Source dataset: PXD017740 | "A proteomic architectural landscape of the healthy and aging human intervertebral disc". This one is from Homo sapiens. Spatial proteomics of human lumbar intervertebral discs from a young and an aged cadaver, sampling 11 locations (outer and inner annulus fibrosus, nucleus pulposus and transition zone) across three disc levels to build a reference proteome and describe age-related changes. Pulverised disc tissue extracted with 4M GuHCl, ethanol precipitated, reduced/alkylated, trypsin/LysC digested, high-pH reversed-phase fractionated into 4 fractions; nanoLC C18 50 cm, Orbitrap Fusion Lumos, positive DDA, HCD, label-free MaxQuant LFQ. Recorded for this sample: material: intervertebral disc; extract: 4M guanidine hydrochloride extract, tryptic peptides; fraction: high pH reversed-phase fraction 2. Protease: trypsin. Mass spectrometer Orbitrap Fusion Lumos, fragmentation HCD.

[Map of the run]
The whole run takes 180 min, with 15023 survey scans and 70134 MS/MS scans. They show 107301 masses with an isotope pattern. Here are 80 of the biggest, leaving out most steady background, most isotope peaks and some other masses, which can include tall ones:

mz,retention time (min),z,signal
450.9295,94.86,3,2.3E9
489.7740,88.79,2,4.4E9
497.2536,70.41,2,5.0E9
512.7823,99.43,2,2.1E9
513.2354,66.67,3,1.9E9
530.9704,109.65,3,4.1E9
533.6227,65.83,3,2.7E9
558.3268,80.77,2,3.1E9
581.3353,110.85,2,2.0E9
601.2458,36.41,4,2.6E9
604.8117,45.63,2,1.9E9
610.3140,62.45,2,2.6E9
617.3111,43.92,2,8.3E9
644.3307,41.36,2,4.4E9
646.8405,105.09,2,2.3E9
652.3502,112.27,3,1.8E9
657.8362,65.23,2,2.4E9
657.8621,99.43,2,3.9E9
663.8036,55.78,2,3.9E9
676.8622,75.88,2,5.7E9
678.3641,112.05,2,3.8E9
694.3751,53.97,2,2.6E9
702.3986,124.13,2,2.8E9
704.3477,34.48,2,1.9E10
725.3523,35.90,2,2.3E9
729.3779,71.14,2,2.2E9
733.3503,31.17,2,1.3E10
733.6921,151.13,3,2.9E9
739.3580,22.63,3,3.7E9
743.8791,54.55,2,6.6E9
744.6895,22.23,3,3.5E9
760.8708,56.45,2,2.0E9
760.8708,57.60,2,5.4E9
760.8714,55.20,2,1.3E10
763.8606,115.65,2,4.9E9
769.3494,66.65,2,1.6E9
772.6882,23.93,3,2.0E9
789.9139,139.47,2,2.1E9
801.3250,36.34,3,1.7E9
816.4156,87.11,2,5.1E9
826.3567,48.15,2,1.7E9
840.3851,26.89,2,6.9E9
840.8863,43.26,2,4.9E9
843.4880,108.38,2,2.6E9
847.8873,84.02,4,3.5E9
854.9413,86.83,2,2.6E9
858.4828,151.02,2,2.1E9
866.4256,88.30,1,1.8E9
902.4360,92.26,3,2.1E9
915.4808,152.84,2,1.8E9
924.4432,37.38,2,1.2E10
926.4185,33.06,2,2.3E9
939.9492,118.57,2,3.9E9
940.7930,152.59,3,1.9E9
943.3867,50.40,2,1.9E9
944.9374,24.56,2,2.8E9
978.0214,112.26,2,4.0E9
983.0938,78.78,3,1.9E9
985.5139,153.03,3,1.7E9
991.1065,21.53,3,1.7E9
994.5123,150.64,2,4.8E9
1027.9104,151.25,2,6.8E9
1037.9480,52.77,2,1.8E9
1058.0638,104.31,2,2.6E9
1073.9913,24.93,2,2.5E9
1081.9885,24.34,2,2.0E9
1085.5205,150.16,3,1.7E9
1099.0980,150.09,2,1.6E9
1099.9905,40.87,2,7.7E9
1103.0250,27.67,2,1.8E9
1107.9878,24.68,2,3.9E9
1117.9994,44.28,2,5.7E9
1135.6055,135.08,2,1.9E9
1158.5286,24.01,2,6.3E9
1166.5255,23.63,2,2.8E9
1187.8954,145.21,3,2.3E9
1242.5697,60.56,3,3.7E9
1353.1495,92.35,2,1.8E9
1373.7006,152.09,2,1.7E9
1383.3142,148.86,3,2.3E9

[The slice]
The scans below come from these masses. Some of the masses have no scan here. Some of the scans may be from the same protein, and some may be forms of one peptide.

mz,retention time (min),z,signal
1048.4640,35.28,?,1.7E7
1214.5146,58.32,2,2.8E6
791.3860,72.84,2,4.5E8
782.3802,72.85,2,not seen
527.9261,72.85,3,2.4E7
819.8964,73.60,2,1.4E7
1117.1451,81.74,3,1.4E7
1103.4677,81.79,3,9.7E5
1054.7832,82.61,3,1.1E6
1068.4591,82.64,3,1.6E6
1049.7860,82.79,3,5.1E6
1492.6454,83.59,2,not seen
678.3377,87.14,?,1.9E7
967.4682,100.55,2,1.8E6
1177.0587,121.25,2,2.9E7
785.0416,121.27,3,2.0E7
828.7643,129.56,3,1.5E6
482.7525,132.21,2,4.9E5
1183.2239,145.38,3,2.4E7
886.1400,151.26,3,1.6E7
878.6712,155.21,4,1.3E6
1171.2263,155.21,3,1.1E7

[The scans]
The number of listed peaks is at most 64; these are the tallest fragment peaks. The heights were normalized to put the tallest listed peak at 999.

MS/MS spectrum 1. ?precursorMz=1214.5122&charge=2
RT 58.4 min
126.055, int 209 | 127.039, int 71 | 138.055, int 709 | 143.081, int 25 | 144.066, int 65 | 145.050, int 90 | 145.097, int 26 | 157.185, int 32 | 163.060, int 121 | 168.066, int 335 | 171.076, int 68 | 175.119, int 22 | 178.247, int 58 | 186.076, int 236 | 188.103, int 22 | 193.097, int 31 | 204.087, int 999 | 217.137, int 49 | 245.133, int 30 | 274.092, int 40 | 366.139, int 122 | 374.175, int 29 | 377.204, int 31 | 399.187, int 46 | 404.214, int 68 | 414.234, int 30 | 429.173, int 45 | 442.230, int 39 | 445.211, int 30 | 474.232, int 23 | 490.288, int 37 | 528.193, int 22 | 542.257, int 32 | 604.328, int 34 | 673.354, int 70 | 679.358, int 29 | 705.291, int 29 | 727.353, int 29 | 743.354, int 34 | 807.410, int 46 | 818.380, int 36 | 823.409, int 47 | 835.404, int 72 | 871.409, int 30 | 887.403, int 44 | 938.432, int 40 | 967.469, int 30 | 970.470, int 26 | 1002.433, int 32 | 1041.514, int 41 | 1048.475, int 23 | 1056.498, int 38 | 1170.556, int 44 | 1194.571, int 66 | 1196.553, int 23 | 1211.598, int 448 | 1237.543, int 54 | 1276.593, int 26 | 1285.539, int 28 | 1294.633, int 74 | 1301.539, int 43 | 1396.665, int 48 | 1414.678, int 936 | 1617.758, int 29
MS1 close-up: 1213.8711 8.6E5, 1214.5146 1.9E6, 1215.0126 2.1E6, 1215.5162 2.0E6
Suggested sequence: MLEAYN(+1216.42)LTEK (confidence 0.90)
Source protein: Collagen alpha-1(XII) chain (COL12A1, Q99715)
Assigned peaks:
* 377.20 = y3+
* 490.29 = y4+
* 604.33 = y5+
* 967.47 = y8+
* 245.13 = b2+
* 374.18 = b3+
* 445.21 = b4+
* 835.40 = b7+
* 705.29 = b6-NH3+
* 818.38 = b7-NH3+
* 1048.48 = b9-NH3+
* 217.14 = a2+
* 807.41 = a7+
* 138.06 = HexNAc fragment oxonium
* 144.07 = HexNAc fragment oxonium
* 168.07 = HexNAc-2H2O oxonium
* 186.08 = HexNAc-H2O oxonium
* 204.09 = HexNAc oxonium
* 366.14 = HexHexNAc oxonium
* 528.19 = Hex2HexNAc oxonium
* 1211.60 = Y0+
* 1414.68 = Y1+
* 1617.76 = Y2+

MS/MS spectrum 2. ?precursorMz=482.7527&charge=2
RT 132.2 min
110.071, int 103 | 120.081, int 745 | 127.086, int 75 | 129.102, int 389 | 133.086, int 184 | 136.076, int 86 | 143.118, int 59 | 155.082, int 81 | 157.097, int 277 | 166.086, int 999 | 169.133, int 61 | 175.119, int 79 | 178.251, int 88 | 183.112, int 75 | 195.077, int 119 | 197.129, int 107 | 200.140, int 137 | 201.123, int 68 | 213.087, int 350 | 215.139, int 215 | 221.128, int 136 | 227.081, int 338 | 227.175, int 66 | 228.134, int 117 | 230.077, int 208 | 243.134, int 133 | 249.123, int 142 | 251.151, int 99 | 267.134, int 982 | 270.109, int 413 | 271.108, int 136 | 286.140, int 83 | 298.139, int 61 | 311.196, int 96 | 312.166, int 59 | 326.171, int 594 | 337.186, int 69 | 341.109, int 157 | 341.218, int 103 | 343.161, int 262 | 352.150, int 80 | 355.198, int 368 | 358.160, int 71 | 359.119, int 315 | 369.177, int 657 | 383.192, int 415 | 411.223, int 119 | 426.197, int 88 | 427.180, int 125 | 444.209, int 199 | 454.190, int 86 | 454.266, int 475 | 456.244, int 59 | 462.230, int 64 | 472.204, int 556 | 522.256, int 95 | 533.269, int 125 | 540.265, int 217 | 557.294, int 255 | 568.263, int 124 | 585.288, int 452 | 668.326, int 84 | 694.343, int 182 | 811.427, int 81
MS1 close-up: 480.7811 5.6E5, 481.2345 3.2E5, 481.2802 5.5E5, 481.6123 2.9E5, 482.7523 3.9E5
Suggested sequence: IEDNLITF (confidence 0.99)
Source protein: Collagen alpha-1(XII) chain (COL12A1, Q99715)
Assigned peaks:
* 166.09 = y1+
* 267.13 = y2+
* 243.13 = b2+
* 358.16 = b3+
* 472.20 = b4+
* 585.29 = b5+
* 249.12 = y2-H2O+
* 454.19 = b4-H2O+
* 568.26 = b5-NH3+
* 215.14 = a2+
* 444.21 = a4+
* 557.29 = a5+
* 341.11 = EDN-H2O internal
* 341.22 = NLI internal
* 343.16 = DNL internal
* 359.12 = EDN internal
* 456.24 = DNLI internal
* 120.08 = immonium F

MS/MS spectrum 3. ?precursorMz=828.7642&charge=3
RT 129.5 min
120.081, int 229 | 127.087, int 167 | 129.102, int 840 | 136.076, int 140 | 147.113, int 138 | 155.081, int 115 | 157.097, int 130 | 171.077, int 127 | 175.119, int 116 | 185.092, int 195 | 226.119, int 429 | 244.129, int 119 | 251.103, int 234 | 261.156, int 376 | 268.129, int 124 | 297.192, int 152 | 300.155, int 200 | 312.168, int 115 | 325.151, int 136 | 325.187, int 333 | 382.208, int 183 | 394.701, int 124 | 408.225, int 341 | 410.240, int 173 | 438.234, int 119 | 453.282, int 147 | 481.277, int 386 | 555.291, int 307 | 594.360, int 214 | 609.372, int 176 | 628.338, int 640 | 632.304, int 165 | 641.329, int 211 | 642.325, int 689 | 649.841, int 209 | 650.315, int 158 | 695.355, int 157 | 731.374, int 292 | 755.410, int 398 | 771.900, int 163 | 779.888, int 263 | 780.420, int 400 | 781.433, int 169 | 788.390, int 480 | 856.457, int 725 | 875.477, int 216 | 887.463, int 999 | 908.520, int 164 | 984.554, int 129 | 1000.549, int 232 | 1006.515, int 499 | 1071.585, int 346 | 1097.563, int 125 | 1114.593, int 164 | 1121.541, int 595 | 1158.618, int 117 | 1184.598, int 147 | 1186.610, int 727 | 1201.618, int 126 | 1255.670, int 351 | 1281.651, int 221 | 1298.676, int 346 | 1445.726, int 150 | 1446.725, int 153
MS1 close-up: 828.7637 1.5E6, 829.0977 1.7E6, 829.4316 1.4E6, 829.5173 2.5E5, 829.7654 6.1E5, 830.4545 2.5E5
Suggested sequence: DYKPQVGVIADPSSK(+43.01)TLSFFNK (confidence 0.90)
Source protein: Collagen alpha-1(XII) chain (COL12A1, Q99715)
Assigned peaks:
* 147.11 = y1+
* 261.16 = y2+
* 408.23 = y3+
* 555.29 = y4+
* 642.33 = y5+
* 755.41 = y6+
* 856.46 = y7+
* 1114.59 = y9+
* 1201.62 = y10+
* 1298.68 = y11+
* 649.84 = y11++
* 632.30 = b5+
* 731.37 = b6+
* 788.39 = b7+
* 394.70 = b7++
* 887.46 = b8+
* 1000.55 = b9+
* 1071.59 = b10+
* 1186.61 = b11+
* 129.10 = y1-H2O+
* 244.13 = y2-NH3+
* 1097.56 = y9-NH3+
* 1184.60 = y10-NH3+
* 1281.65 = y11-NH3+
* 641.33 = y11-NH3++
* 251.10 = a2+
* 1158.62 = a11+
* 157.10 = VG internal
* 185.09 = PS internal
* 226.12 = PQ internal
* 300.16 = IAD internal
* 325.19 = PQV internal
* 382.21 = PQVG internal
* 453.28 = KPQV internal
* 481.28 = PQVGV internal
* 594.36 = PQVGVI internal
* 120.08 = immonium F
* 136.08 = immonium Y

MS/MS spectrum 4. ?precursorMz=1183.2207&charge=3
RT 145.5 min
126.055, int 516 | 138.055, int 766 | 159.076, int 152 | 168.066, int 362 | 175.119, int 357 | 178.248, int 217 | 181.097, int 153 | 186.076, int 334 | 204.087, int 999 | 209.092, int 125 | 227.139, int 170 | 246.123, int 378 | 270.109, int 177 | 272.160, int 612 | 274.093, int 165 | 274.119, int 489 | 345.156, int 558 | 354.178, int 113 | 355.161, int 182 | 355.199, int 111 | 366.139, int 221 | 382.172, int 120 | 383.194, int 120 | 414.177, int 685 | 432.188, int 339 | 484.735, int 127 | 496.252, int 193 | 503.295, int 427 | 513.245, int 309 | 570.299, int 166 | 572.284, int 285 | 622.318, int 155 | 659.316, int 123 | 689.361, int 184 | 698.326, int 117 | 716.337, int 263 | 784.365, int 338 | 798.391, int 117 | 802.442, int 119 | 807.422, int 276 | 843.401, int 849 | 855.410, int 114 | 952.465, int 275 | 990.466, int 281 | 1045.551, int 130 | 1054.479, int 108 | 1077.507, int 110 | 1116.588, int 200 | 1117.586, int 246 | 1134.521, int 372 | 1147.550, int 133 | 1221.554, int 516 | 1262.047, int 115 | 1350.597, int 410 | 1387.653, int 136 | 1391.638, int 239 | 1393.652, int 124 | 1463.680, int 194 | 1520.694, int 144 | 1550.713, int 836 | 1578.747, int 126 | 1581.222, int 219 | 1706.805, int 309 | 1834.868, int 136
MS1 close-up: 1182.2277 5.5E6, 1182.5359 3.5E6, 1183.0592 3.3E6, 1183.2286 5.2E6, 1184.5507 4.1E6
Suggested sequence: MLEAYN(+0.98)LTEKN(+0.98)FASVQGVSLESGSFPSYSAYR (confidence 0.55) or MLEAYN(+0.98)LTEKNFASVQ(+0.98)GVSLESGSFPSYSAYR (confidence 0.05) or MLEAYNLTEKN(+0.98)FASVQ(+0.98)GVSLESGSFPSYSAYR (confidence 0.05)
The peaks do not settle the modification site.
Source protein: Collagen alpha-1(XII) chain (COL12A1, Q99715), if the peptide is right
Assigned peaks (best match):
* 175.12 = y1+
* 496.25 = y4+
* 659.32 = y5+
* 843.40 = y7+
* 990.47 = y8+
* 1077.51 = y9+
* 1134.52 = y10+
* 1221.55 = y11+
* 1350.60 = y12+
* 1463.68 = y13+
* 1550.71 = y14+
* 1706.81 = y16+
* 1834.87 = y17+
* 1578.75 = y29-H2O++

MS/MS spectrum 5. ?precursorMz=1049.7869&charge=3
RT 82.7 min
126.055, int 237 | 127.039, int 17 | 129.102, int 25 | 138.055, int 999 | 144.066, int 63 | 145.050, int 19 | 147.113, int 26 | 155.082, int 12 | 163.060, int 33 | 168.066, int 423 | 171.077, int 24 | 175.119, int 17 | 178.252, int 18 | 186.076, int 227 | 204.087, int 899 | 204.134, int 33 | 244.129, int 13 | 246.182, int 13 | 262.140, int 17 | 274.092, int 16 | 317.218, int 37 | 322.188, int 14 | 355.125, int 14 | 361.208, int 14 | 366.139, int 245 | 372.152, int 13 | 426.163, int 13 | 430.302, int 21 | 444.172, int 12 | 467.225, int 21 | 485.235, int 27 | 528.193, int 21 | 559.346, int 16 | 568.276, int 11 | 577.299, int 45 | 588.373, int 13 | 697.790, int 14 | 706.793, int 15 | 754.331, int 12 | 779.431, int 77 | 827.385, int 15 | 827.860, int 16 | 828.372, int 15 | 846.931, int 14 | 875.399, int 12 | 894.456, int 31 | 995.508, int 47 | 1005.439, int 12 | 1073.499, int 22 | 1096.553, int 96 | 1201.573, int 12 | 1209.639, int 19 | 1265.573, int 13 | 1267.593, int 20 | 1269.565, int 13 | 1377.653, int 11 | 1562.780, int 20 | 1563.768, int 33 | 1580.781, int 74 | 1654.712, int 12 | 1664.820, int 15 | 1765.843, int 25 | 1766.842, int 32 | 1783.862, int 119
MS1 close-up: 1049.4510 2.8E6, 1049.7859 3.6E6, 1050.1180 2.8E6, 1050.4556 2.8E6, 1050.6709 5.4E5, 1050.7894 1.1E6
Suggested sequence: EAGNITTDGYEILGK with an N-glycan of about 1566 Da, composition not settled, taking the precursor as the M+1 isotope peak (confidence 0.90)
Source protein: Collagen alpha-1(XII) chain (COL12A1, Q99715)
Assigned peaks:
* 147.11 = y1+
* 204.13 = y2+
* 317.22 = y3+
* 430.30 = y4+
* 559.35 = y5+
* 779.43 = y7+
* 894.46 = y8+
* 995.51 = y9+
* 1096.55 = y10+
* 1209.64 = y11+
* 372.15 = b4+
* 485.24 = b5+
* 1377.65 = b13+
* 129.10 = y1-H2O+
* 355.13 = b4-NH3+
* 467.23 = b5-H2O+
* 568.28 = b6-H2O+
* 138.06 = HexNAc fragment oxonium
* 144.07 = HexNAc fragment oxonium
* 168.07 = HexNAc-2H2O oxonium
* 186.08 = HexNAc-H2O oxonium
* 204.09 = HexNAc oxonium
* 366.14 = HexHexNAc oxonium
* 528.19 = Hex2HexNAc oxonium
* 1580.78 = Y0+
* 1783.86 = Y1+

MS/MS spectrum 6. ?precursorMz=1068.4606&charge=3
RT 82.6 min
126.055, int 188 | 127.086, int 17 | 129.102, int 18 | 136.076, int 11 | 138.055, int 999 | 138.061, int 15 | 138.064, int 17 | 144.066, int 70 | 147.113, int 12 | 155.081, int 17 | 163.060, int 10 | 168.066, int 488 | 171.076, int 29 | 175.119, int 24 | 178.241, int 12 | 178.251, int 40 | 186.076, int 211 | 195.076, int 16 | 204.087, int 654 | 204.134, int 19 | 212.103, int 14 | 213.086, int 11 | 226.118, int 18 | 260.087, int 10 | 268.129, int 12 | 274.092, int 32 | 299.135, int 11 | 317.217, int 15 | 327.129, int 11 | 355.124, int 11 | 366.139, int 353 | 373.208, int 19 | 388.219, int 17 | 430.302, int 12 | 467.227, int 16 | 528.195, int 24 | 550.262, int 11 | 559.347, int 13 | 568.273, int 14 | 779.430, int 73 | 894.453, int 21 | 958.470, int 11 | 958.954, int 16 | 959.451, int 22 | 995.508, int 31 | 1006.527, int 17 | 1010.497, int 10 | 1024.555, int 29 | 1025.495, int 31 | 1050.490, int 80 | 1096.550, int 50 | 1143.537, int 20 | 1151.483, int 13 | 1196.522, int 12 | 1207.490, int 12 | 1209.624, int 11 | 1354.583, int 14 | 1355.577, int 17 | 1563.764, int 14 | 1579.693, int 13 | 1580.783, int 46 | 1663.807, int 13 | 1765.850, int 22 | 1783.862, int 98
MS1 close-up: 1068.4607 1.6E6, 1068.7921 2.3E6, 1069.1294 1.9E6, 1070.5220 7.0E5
Suggested sequence: EAGN(+1622.58)ITTDGYEILGK (confidence 0.90)
Source protein: Collagen alpha-1(XII) chain (COL12A1, Q99715)
Assigned peaks:
* 147.11 = y1+
* 204.13 = y2+
* 317.22 = y3+
* 430.30 = y4+
* 559.35 = y5+
* 779.43 = y7+
* 894.45 = y8+
* 995.51 = y9+
* 1096.55 = y10+
* 1209.62 = y11+
* 1151.48 = b11+
* 129.10 = y1-H2O+
* 355.12 = b4-NH3+
* 467.23 = b5-H2O+
* 568.27 = b6-H2O+
* 138.06 = HexNAc fragment oxonium
* 144.07 = HexNAc fragment oxonium
* 168.07 = HexNAc-2H2O oxonium
* 186.08 = HexNAc-H2O oxonium
* 204.09 = HexNAc oxonium
* 366.14 = HexHexNAc oxonium
* 528.20 = Hex2HexNAc oxonium
* 1580.78 = Y0+
* 1783.86 = Y1+
* 136.08 = immonium Y

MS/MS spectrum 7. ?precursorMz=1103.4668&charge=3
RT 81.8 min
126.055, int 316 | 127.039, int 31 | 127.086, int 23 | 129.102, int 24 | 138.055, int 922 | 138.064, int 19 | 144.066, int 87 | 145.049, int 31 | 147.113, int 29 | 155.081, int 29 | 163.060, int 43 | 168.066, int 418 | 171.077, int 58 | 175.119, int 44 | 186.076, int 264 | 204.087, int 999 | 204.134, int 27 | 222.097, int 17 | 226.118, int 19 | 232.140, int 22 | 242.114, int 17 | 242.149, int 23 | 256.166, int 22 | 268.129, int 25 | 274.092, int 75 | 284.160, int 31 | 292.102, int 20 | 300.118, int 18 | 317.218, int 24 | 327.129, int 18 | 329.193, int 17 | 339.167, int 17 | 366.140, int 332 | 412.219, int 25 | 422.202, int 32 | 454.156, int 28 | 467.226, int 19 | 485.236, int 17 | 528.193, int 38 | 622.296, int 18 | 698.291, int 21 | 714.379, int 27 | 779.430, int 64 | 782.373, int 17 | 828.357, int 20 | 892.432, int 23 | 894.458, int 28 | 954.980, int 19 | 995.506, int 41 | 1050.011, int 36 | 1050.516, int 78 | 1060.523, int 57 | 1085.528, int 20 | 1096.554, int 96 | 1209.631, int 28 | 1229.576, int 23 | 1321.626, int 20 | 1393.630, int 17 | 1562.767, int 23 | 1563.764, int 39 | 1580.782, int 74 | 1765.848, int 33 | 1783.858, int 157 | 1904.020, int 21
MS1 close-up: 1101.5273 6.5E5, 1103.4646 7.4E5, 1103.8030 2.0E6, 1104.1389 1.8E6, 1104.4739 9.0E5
Suggested sequence: EAGNITTDGYEILGK with an N-glycan of about 1728 Da, composition not settled (confidence 0.90)
Source protein: Collagen alpha-1(XII) chain (COL12A1, Q99715)
Assigned peaks:
* 147.11 = y1+
* 204.13 = y2+
* 317.22 = y3+
* 779.43 = y7+
* 894.46 = y8+
* 995.51 = y9+
* 1096.55 = y10+
* 1209.63 = y11+
* 485.24 = b5+
* 129.10 = y1-H2O+
* 467.23 = b5-H2O+
* 138.06 = HexNAc fragment oxonium
* 144.07 = HexNAc fragment oxonium
* 168.07 = HexNAc-2H2O oxonium
* 186.08 = HexNAc-H2O oxonium
* 204.09 = HexNAc oxonium
* 366.14 = HexHexNAc oxonium
* 528.19 = Hex2HexNAc oxonium
* 892.43 = Y1++
* 1580.78 = Y0+
* 1783.86 = Y1+

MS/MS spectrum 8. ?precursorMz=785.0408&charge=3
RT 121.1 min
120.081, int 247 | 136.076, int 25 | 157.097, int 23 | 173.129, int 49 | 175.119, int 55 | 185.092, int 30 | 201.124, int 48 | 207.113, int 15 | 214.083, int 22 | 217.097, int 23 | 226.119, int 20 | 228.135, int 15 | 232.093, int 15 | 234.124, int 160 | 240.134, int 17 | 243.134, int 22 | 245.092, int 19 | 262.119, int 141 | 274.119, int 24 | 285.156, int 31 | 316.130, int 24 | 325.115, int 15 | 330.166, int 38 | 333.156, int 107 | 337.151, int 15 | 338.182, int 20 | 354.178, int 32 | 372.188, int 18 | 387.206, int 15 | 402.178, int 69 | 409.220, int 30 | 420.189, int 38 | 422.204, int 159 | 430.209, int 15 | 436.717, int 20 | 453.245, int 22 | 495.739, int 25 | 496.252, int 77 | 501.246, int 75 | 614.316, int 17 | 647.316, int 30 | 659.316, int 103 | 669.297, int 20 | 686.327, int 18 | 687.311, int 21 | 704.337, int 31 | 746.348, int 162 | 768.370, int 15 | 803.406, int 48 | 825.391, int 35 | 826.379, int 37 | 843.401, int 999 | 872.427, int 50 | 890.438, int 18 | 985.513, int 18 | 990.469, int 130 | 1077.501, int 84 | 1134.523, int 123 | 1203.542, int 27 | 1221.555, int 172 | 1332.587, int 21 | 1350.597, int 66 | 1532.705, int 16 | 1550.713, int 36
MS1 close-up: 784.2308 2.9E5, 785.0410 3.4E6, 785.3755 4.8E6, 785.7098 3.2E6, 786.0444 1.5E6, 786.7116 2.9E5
Suggested sequence: NFASVQGVSLESGSFPSYSAYR (confidence 0.99)
Source protein: Collagen alpha-1(XII) chain (COL12A1, Q99715)
Assigned peaks:
* 175.12 = y1+
* 338.18 = y2+
* 409.22 = y3+
* 496.25 = y4+
* 659.32 = y5+
* 746.35 = y6+
* 843.40 = y7+
* 422.20 = y7++
* 990.47 = y8+
* 495.74 = y8++
* 1077.50 = y9+
* 1134.52 = y10+
* 1221.56 = y11+
* 1350.60 = y12+
* 1550.71 = y14+
* 825.39 = y15++
* 262.12 = b2+
* 333.16 = b3+
* 420.19 = b4+
* 647.32 = b6+
* 704.34 = b7+
* 803.41 = b8+
* 890.44 = b9+
* 826.38 = y7-NH3+
* 1203.54 = y11-H2O+
* 1332.59 = y12-H2O+
* 1532.71 = y14-H2O+
* 245.09 = b2-NH3+
* 316.13 = b3-NH3+
* 402.18 = b4-H2O+
* 501.25 = b5-H2O+
* 686.33 = b7-H2O+
* 687.31 = b7-NH3+
* 872.43 = b9-H2O+
* 985.51 = b10-H2O+
* 234.12 = a2+
* 157.10 = GV internal
* 173.13 = SL-CO internal
* 185.09 = PS internal
* 201.12 = SL internal
* 214.08 = SGS-H2O internal
* 228.14 = VQ internal
* 232.09 = SGS internal
* 243.13 = LE internal
* 285.16 = VQG internal
* 330.17 = SLE internal
* 372.19 = SVQG internal
* 120.08 = immonium F
* 136.08 = immonium Y

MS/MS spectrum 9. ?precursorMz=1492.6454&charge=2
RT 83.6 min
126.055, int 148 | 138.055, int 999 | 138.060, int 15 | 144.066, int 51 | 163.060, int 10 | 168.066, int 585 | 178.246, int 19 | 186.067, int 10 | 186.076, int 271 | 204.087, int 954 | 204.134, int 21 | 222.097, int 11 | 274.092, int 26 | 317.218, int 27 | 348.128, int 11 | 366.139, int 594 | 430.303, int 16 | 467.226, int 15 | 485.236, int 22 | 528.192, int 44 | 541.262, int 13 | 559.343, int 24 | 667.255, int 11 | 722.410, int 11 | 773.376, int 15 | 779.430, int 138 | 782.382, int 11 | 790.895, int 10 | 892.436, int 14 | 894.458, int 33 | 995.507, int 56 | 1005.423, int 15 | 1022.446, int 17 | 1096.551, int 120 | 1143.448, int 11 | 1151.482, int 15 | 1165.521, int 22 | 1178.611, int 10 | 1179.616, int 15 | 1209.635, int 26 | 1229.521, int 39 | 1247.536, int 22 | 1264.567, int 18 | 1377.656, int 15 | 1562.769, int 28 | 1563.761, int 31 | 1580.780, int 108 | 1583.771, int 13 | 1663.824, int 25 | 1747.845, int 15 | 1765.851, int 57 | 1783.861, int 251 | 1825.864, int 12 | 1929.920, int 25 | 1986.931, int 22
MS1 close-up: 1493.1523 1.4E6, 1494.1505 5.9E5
Suggested sequence: EAGN(+1403.51)ITTDGYEILGK (confidence 0.90)
Source protein: Collagen alpha-1(XII) chain (COL12A1, Q99715)
Assigned peaks:
* 204.13 = y2+
* 317.22 = y3+
* 430.30 = y4+
* 559.34 = y5+
* 722.41 = y6+
* 779.43 = y7+
* 894.46 = y8+
* 995.51 = y9+
* 1096.55 = y10+
* 1209.64 = y11+
* 485.24 = b5+
* 1022.45 = b10+
* 1151.48 = b11+
* 1264.57 = b12+
* 1377.66 = b13+
* 467.23 = b5-H2O+
* 1005.42 = b10-NH3+
* 1247.54 = b12-NH3+
* 138.06 = HexNAc fragment oxonium
* 144.07 = HexNAc fragment oxonium
* 168.07 = HexNAc-2H2O oxonium
* 186.08 = HexNAc-H2O oxonium
* 204.09 = HexNAc oxonium
* 366.14 = HexHexNAc oxonium
* 528.19 = Hex2HexNAc oxonium
* 790.90 = Y0++
* 892.44 = Y1++
* 1580.78 = Y0+
* 1783.86 = Y1+
* 1929.92 = Y1+Fuc+
* 1986.93 = Y2+

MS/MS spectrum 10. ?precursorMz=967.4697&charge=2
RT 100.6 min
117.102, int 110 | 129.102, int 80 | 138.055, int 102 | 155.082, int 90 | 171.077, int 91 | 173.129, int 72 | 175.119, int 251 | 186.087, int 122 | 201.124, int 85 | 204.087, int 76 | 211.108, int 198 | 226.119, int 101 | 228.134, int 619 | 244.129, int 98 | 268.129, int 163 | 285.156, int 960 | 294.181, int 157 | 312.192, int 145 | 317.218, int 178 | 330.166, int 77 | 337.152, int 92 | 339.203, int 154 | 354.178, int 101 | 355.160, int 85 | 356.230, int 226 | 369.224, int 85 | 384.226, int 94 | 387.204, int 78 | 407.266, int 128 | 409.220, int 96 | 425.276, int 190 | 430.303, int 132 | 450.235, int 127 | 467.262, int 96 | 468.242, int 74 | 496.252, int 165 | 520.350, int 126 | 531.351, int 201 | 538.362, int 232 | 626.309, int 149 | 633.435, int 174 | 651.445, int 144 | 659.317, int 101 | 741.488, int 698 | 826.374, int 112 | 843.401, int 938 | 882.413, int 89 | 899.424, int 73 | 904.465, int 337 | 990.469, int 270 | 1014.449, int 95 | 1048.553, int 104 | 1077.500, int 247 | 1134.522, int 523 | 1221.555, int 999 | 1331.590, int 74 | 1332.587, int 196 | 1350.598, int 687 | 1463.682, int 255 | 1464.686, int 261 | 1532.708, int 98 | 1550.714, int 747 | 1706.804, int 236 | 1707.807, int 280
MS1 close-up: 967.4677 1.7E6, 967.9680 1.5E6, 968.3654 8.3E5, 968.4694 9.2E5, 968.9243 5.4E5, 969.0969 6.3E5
Relative to scan 8, the neutral mass is about 419.18 Da lighter. The peaks in common include scan 8's y5+, y7+, y8+, y9+, y10+, y11+, y12+ and y14+. Moved by the same mass: that scan's b6+ to 228.13 (b2+ here), b7+ to 285.16 (b3+ here), b8+ to 384.23 (b4+ here).
Suggested sequence: VQGVSLESGSFPSYSAYR (confidence 0.99)
Source protein: Collagen alpha-1(XII) chain (COL12A1, Q99715)
Assigned peaks:
* 175.12 = y1+
* 409.22 = y3+
* 496.25 = y4+
* 659.32 = y5+
* 843.40 = y7+
* 990.47 = y8+
* 1077.50 = y9+
* 1134.52 = y10+
* 1221.56 = y11+
* 1350.60 = y12+
* 1463.68 = y13+
* 1550.71 = y14+
* 1706.80 = y16+
* 228.13 = b2+
* 285.16 = b3+
* 384.23 = b4+
* 826.37 = y7-NH3+
* 1332.59 = y12-H2O+
* 1532.71 = y14-H2O+
* 211.11 = b2-NH3+
* 268.13 = b3-NH3+
* 356.23 = a4+
* 173.13 = SL-CO internal
* 186.09 = QG internal
* 201.12 = SL internal
* 226.12 = GVS-H2O internal
* 244.13 = GVS internal
* 330.17 = SLE internal
* 1464.69 = y13+ M+1
* 1707.81 = y16+ M+1

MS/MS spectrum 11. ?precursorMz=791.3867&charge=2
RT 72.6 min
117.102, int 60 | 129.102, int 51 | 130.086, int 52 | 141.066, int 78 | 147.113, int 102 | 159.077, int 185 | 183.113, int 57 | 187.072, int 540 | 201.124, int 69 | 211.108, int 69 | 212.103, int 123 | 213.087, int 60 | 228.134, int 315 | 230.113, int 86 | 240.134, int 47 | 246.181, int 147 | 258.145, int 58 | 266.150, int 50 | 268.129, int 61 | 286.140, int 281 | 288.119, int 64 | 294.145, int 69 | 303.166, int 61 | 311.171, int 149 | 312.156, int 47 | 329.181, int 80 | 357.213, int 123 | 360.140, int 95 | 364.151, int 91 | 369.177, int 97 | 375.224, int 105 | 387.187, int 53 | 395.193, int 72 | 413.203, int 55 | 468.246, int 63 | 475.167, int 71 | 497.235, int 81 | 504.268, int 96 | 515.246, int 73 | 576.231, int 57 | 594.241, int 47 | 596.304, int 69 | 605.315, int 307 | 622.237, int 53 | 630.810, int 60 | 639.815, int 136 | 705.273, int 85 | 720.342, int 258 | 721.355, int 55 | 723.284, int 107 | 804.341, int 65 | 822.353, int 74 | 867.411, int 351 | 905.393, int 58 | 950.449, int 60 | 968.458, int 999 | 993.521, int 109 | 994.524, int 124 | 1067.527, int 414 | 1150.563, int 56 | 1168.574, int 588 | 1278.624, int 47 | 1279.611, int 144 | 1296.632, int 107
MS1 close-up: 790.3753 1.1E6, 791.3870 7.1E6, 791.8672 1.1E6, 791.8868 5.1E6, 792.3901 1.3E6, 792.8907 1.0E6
Suggested sequence: GEVQTVTFDTEEVK (confidence 0.99)
Source protein: Collagen alpha-1(XII) chain (COL12A1, Q99715)
Assigned peaks:
* 147.11 = y1+
* 246.18 = y2+
* 375.22 = y3+
* 504.27 = y4+
* 605.32 = y5+
* 720.34 = y6+
* 867.41 = y7+
* 968.46 = y8+
* 1067.53 = y9+
* 1168.57 = y10+
* 1296.63 = y11+
* 187.07 = b2+
* 286.14 = b3+
* 515.25 = b5+
* 129.10 = y1-H2O+
* 130.09 = y1-NH3+
* 357.21 = y3-H2O+
* 950.45 = y8-H2O+
* 1150.56 = y10-H2O+
* 1278.62 = y11-H2O+
* 1279.61 = y11-NH3+
* 639.82 = y11-H2O++
* 268.13 = b3-H2O+
* 497.24 = b5-H2O+
* 596.30 = b6-H2O+
* 159.08 = a2+
* 258.15 = a3+
* 183.11 = TV-H2O internal
* 201.12 = TV internal
* 212.10 = QT-H2O internal
* 228.13 = VQ internal
* 230.11 = QT internal
* 311.17 = VQT-H2O internal
* 329.18 = VQT internal
* 360.14 = TEE internal
* 364.15 = TFD internal
* 475.17 = DTEE internal

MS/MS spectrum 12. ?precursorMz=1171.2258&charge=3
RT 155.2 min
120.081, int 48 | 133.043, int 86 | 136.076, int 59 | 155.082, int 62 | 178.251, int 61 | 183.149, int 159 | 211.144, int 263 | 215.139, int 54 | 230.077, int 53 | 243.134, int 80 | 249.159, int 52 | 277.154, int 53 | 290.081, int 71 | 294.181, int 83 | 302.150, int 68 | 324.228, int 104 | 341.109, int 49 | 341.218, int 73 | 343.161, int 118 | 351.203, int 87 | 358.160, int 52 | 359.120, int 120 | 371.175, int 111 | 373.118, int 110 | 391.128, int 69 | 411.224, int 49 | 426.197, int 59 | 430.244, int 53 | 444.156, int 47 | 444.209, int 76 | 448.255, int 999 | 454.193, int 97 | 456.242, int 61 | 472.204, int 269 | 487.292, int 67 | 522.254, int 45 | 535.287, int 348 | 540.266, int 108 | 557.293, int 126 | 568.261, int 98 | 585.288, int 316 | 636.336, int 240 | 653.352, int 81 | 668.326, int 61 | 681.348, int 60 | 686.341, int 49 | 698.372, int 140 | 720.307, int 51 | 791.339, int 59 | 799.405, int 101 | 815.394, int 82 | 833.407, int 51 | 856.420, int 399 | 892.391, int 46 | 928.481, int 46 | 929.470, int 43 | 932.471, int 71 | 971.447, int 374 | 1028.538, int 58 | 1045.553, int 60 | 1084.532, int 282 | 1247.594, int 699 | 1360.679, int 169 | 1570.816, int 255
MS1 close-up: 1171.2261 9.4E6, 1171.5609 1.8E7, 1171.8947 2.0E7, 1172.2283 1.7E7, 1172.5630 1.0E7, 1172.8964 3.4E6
Relative to scan 2, this peptide measures about 2547.16 Da heavier. Recurring here: scan 2's b2+, b3+, b4+ and b5+.
Suggested sequence: IEDNLITFVC(+57.02)ETATSSC(+57.02)PLIYLDGYTSPGFK (confidence 0.99)
Source protein: Collagen alpha-1(XII) chain (COL12A1, Q99715)
Assigned peaks:
* 294.18 = y2+
* 351.20 = y3+
* 448.26 = y4+
* 535.29 = y5+
* 636.34 = y6+
* 856.42 = y8+
* 971.45 = y9+
* 1084.53 = y10+
* 1247.59 = y11+
* 1360.68 = y12+
* 1570.82 = y14+
* 243.13 = b2+
* 358.16 = b3+
* 472.20 = b4+
* 585.29 = b5+
* 698.37 = b6+
* 1045.55 = b9+
* 277.15 = y2-NH3+
* 430.24 = y4-H2O+
* 454.19 = b4-H2O+
* 568.26 = b5-NH3+
* 681.35 = b6-NH3+
* 928.48 = b8-H2O+
* 929.47 = b8-NH3+
* 1028.54 = b9-NH3+
* 215.14 = a2+
* 444.21 = a4+
* 557.29 = a5+
* 155.08 = PG internal
* 183.15 = PL-CO internal
* 211.14 = PL internal
* 230.08 = DN internal
* 290.08 = C(+57.02)E internal
* 302.15 = PGF internal
* 324.23 = PLI internal
* 341.11 = EDN-H2O internal
* 341.22 = NLI internal
* 343.16 = DNL internal
* 359.12 = EDN internal
* 371.18 = C(+57.02)PL internal
* 373.12 = C(+57.02)ET-H2O internal
* 391.13 = C(+57.02)ET internal
* 456.24 = DNLI internal
* 487.29 = PLIY internal
* 120.08 = immonium F
* 133.04 = immonium C(cam)
* 136.08 = immonium Y

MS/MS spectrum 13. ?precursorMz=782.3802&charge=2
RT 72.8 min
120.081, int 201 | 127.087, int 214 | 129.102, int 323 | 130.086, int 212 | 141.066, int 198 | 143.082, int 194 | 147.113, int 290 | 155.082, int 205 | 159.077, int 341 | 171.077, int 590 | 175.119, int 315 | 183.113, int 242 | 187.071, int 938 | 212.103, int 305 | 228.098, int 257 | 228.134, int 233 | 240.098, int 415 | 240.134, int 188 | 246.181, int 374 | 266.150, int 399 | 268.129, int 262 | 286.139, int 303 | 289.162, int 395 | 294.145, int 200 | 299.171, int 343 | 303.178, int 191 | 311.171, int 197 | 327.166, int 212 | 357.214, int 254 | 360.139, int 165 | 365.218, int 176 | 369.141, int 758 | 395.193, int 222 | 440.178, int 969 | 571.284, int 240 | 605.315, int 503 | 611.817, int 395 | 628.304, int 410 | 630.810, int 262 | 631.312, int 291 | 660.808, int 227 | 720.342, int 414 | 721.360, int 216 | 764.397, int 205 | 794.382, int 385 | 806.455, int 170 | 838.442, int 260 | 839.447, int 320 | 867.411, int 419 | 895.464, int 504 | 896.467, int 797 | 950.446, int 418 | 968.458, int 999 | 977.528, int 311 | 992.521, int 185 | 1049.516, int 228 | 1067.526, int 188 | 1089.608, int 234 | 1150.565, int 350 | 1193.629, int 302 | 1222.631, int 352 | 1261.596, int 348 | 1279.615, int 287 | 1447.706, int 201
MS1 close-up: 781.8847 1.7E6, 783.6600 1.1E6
Against scan 11, the neutral mass is about 18.01 Da lighter. Recurring here: scan 11's b3+, y1+, y2+, y5+, y6+, y7+, y8+ and y9+. Moved by the same mass: that scan's y10+ to 1150.57.
Suggested sequence: GEVQT(-18.01)VTFDTEEVK (confidence 0.70) or GEVQTVT(-18.01)FDTEEVK (confidence 0.20)
The peaks do not settle the modification site.
Source protein: Collagen alpha-1(XII) chain (COL12A1, Q99715)
Assigned peaks (best match):
* 147.11 = y1+
* 246.18 = y2+
* 605.32 = y5+
* 720.34 = y6+
* 867.41 = y7+
* 968.46 = y8+
* 1067.53 = y9+
* 1150.57 = y10+
* 187.07 = b2+
* 286.14 = b3+
* 129.10 = y1-H2O+
* 130.09 = y1-NH3+
* 357.21 = y3-H2O+
* 950.45 = y8-H2O+
* 1049.52 = y9-H2O+
* 1261.60 = y11-NH3+
* 630.81 = y11-H2O++
* 268.13 = b3-H2O+
* 159.08 = a2+
* 311.17 = VQT(-18.01) internal
* 360.14 = TEE internal
* 120.08 = immonium F
* 631.31 = y11-H2O++ M+1

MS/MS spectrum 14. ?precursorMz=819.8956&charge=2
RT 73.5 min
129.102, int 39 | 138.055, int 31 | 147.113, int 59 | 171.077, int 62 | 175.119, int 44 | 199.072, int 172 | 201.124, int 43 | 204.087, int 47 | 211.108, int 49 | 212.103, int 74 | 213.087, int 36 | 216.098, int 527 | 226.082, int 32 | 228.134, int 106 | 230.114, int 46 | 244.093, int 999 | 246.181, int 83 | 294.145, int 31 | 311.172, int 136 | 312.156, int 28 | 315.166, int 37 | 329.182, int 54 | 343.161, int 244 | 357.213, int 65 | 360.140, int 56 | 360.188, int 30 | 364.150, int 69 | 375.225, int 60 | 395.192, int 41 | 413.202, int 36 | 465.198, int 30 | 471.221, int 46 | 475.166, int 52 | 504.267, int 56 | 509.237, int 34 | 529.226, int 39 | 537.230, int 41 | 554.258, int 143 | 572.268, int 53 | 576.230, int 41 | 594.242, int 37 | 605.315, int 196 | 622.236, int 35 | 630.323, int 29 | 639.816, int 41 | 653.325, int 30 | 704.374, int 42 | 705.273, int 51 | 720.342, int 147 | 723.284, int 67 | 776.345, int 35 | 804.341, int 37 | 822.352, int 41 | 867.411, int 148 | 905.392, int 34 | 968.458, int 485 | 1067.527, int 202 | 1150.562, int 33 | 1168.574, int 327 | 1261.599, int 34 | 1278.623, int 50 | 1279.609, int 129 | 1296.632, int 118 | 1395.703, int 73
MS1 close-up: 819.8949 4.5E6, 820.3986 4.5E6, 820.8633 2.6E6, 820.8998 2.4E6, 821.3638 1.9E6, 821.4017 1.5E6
Compared with scan 11, the neutral mass is about 57.02 Da heavier. Shared peaks include that scan's y4+, y5+, y6+, y7+, y8+, y9+, y10+ and y11+. Moved by the same mass: scan 11's b2+ to 244.09, b3+ to 343.16, b5+ to 572.27.
Suggested sequence: (+57.02)-GEVQTVTFDTEEVK (confidence 0.65) or GE(+57.02)VQTVTFDTEEVK (confidence 0.05)
The peaks do not settle the modification site.
Source protein: Collagen alpha-1(XII) chain (COL12A1, Q99715), if the peptide is right
Assigned peaks (best match):
* 147.11 = y1+
* 246.18 = y2+
* 375.23 = y3+
* 504.27 = y4+
* 605.32 = y5+
* 720.34 = y6+
* 867.41 = y7+
* 968.46 = y8+
* 1067.53 = y9+
* 1168.57 = y10+
* 1296.63 = y11+
* 1395.70 = y12+
* 244.09 = b2+
* 343.16 = b3+
* 471.22 = b4+
* 572.27 = b5+
* 129.10 = y1-H2O+
* 357.21 = y3-H2O+
* 1150.56 = y10-H2O+
* 1278.62 = y11-H2O+
* 1279.61 = y11-NH3+
* 639.82 = y11-H2O++
* 226.08 = b2-H2O+
* 554.26 = b5-H2O+
* 653.33 = b6-H2O+
* 216.10 = a2+
* 315.17 = a3+
* 201.12 = TV internal
* 212.10 = QT-H2O internal
* 228.13 = VQ internal
* 230.11 = QT internal
* 311.17 = VQT-H2O internal
* 329.18 = VQT internal
* 360.14 = TEE internal
* 364.15 = TFD internal
* 465.20 = TFDT internal
* 475.17 = DTEE internal

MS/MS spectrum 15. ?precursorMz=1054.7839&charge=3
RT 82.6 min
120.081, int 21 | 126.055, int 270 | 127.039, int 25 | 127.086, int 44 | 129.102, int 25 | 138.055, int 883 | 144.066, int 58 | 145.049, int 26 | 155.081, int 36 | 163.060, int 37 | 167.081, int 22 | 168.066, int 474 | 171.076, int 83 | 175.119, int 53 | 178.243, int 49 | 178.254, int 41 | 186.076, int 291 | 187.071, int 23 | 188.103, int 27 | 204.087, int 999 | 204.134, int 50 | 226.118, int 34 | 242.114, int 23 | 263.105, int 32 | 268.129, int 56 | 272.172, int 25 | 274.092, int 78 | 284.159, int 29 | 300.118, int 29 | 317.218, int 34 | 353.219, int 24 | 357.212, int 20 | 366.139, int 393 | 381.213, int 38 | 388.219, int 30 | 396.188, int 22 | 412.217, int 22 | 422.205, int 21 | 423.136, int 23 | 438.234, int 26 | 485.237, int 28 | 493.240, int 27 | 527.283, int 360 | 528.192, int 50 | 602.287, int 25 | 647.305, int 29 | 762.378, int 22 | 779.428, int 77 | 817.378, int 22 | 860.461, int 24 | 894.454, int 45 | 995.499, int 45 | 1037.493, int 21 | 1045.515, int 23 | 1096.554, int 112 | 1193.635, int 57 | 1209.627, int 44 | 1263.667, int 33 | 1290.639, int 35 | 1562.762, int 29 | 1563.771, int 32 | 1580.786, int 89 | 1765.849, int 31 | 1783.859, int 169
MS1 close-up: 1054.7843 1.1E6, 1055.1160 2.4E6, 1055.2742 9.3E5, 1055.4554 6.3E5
Suggested sequence: EAGN(+1581.56)ITTDGYEILGK (confidence 0.90)
Source protein: Collagen alpha-1(XII) chain (COL12A1, Q99715)
Assigned peaks:
* 204.13 = y2+
* 317.22 = y3+
* 779.43 = y7+
* 894.45 = y8+
* 995.50 = y9+
* 1096.55 = y10+
* 1209.63 = y11+
* 485.24 = b5+
* 129.10 = y1-H2O+
* 381.21 = y7-H2O++
* 138.06 = HexNAc fragment oxonium
* 144.07 = HexNAc fragment oxonium
* 168.07 = HexNAc-2H2O oxonium
* 186.08 = HexNAc-H2O oxonium
* 204.09 = HexNAc oxonium
* 366.14 = HexHexNAc oxonium
* 528.19 = Hex2HexNAc oxonium
* 1580.79 = Y0+
* 1783.86 = Y1+

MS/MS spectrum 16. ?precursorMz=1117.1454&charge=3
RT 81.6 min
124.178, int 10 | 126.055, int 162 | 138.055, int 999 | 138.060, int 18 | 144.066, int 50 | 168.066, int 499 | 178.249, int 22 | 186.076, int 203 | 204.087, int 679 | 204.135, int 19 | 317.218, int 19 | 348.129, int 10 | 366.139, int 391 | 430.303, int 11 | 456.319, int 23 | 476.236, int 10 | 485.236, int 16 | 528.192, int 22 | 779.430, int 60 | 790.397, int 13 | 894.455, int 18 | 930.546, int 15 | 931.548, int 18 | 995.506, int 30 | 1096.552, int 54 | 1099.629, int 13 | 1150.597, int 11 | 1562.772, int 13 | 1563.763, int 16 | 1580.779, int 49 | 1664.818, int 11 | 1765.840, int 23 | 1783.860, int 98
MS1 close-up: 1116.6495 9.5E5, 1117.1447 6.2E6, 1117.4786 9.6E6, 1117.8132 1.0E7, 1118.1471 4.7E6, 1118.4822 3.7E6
Suggested sequence: EAGNITTDGYEILGK plus an N-glycan near 1769 Da; its composition is open (confidence 0.90)
Source protein: Collagen alpha-1(XII) chain (COL12A1, Q99715)
Assigned peaks:
* 204.14 = y2+
* 317.22 = y3+
* 430.30 = y4+
* 779.43 = y7+
* 894.46 = y8+
* 995.51 = y9+
* 1096.55 = y10+
* 485.24 = b5+
* 138.06 = HexNAc fragment oxonium
* 144.07 = HexNAc fragment oxonium
* 168.07 = HexNAc-2H2O oxonium
* 186.08 = HexNAc-H2O oxonium
* 204.09 = HexNAc oxonium
* 366.14 = HexHexNAc oxonium
* 528.19 = Hex2HexNAc oxonium
* 1580.78 = Y0+
* 1783.86 = Y1+

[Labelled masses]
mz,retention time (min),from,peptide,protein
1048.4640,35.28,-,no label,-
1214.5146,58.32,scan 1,MLEAYN(+1216.42)LTEK,COL12A1
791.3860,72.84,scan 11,GEVQTVTFDTEEVK,COL12A1
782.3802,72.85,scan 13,GEVQT(-18.01)VTFDTEEVK (site uncertain),COL12A1
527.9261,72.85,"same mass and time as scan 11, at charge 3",GEVQTVTFDTEEVK,COL12A1
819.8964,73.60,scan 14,(+57.02)-GEVQTVTFDTEEVK (uncertain),"COL12A1, if the peptide is right"
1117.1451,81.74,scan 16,EAGNITTDGYEILGK plus an N-glycan near 1769 Da; its composition is open,COL12A1
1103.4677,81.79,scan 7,"EAGNITTDGYEILGK with an N-glycan of about 1728 Da, composition not settled",COL12A1
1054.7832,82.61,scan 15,EAGN(+1581.56)ITTDGYEILGK,COL12A1
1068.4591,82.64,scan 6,EAGN(+1622.58)ITTDGYEILGK,COL12A1
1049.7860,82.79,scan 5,"EAGNITTDGYEILGK carrying about 1566 Da of N-glycan of unsettled composition, taking the precursor as the M+1 isotope peak",COL12A1
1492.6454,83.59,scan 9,EAGN(+1403.51)ITTDGYEILGK,COL12A1
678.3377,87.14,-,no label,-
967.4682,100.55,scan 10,VQGVSLESGSFPSYSAYR,COL12A1
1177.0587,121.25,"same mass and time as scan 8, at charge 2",NFASVQGVSLESGSFPSYSAYR,COL12A1
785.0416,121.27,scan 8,NFASVQGVSLESGSFPSYSAYR,COL12A1
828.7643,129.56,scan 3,DYKPQVGVIADPSSK(+43.01)TLSFFNK,COL12A1
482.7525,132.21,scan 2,IEDNLITF,COL12A1
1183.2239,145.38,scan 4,MLEAYN(+0.98)LTEKN(+0.98)FASVQGVSLESGSFPSYSAYR (uncertain),"COL12A1, if the peptide is right"
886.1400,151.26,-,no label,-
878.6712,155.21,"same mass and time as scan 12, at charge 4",IEDNLITFVC(+57.02)ETATSSC(+57.02)PLIYLDGYTSPGFK,COL12A1
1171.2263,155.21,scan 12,IEDNLITFVC(+57.02)ETATSSC(+57.02)PLIYLDGYTSPGFK,COL12A1

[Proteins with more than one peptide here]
- Scans 1, 2, 3, 5, 6, 7, 8, 9, 10, 11, 12, 13, 15 and 16: 8 peptides of Collagen alpha-1(XII) chain (COL12A1, Q99715). These scans cover residues 2492-2554, 2603-2624, 2628-2641 and 2676-2690 of its 3063 residues. Scans 4 and 14 may belong here too.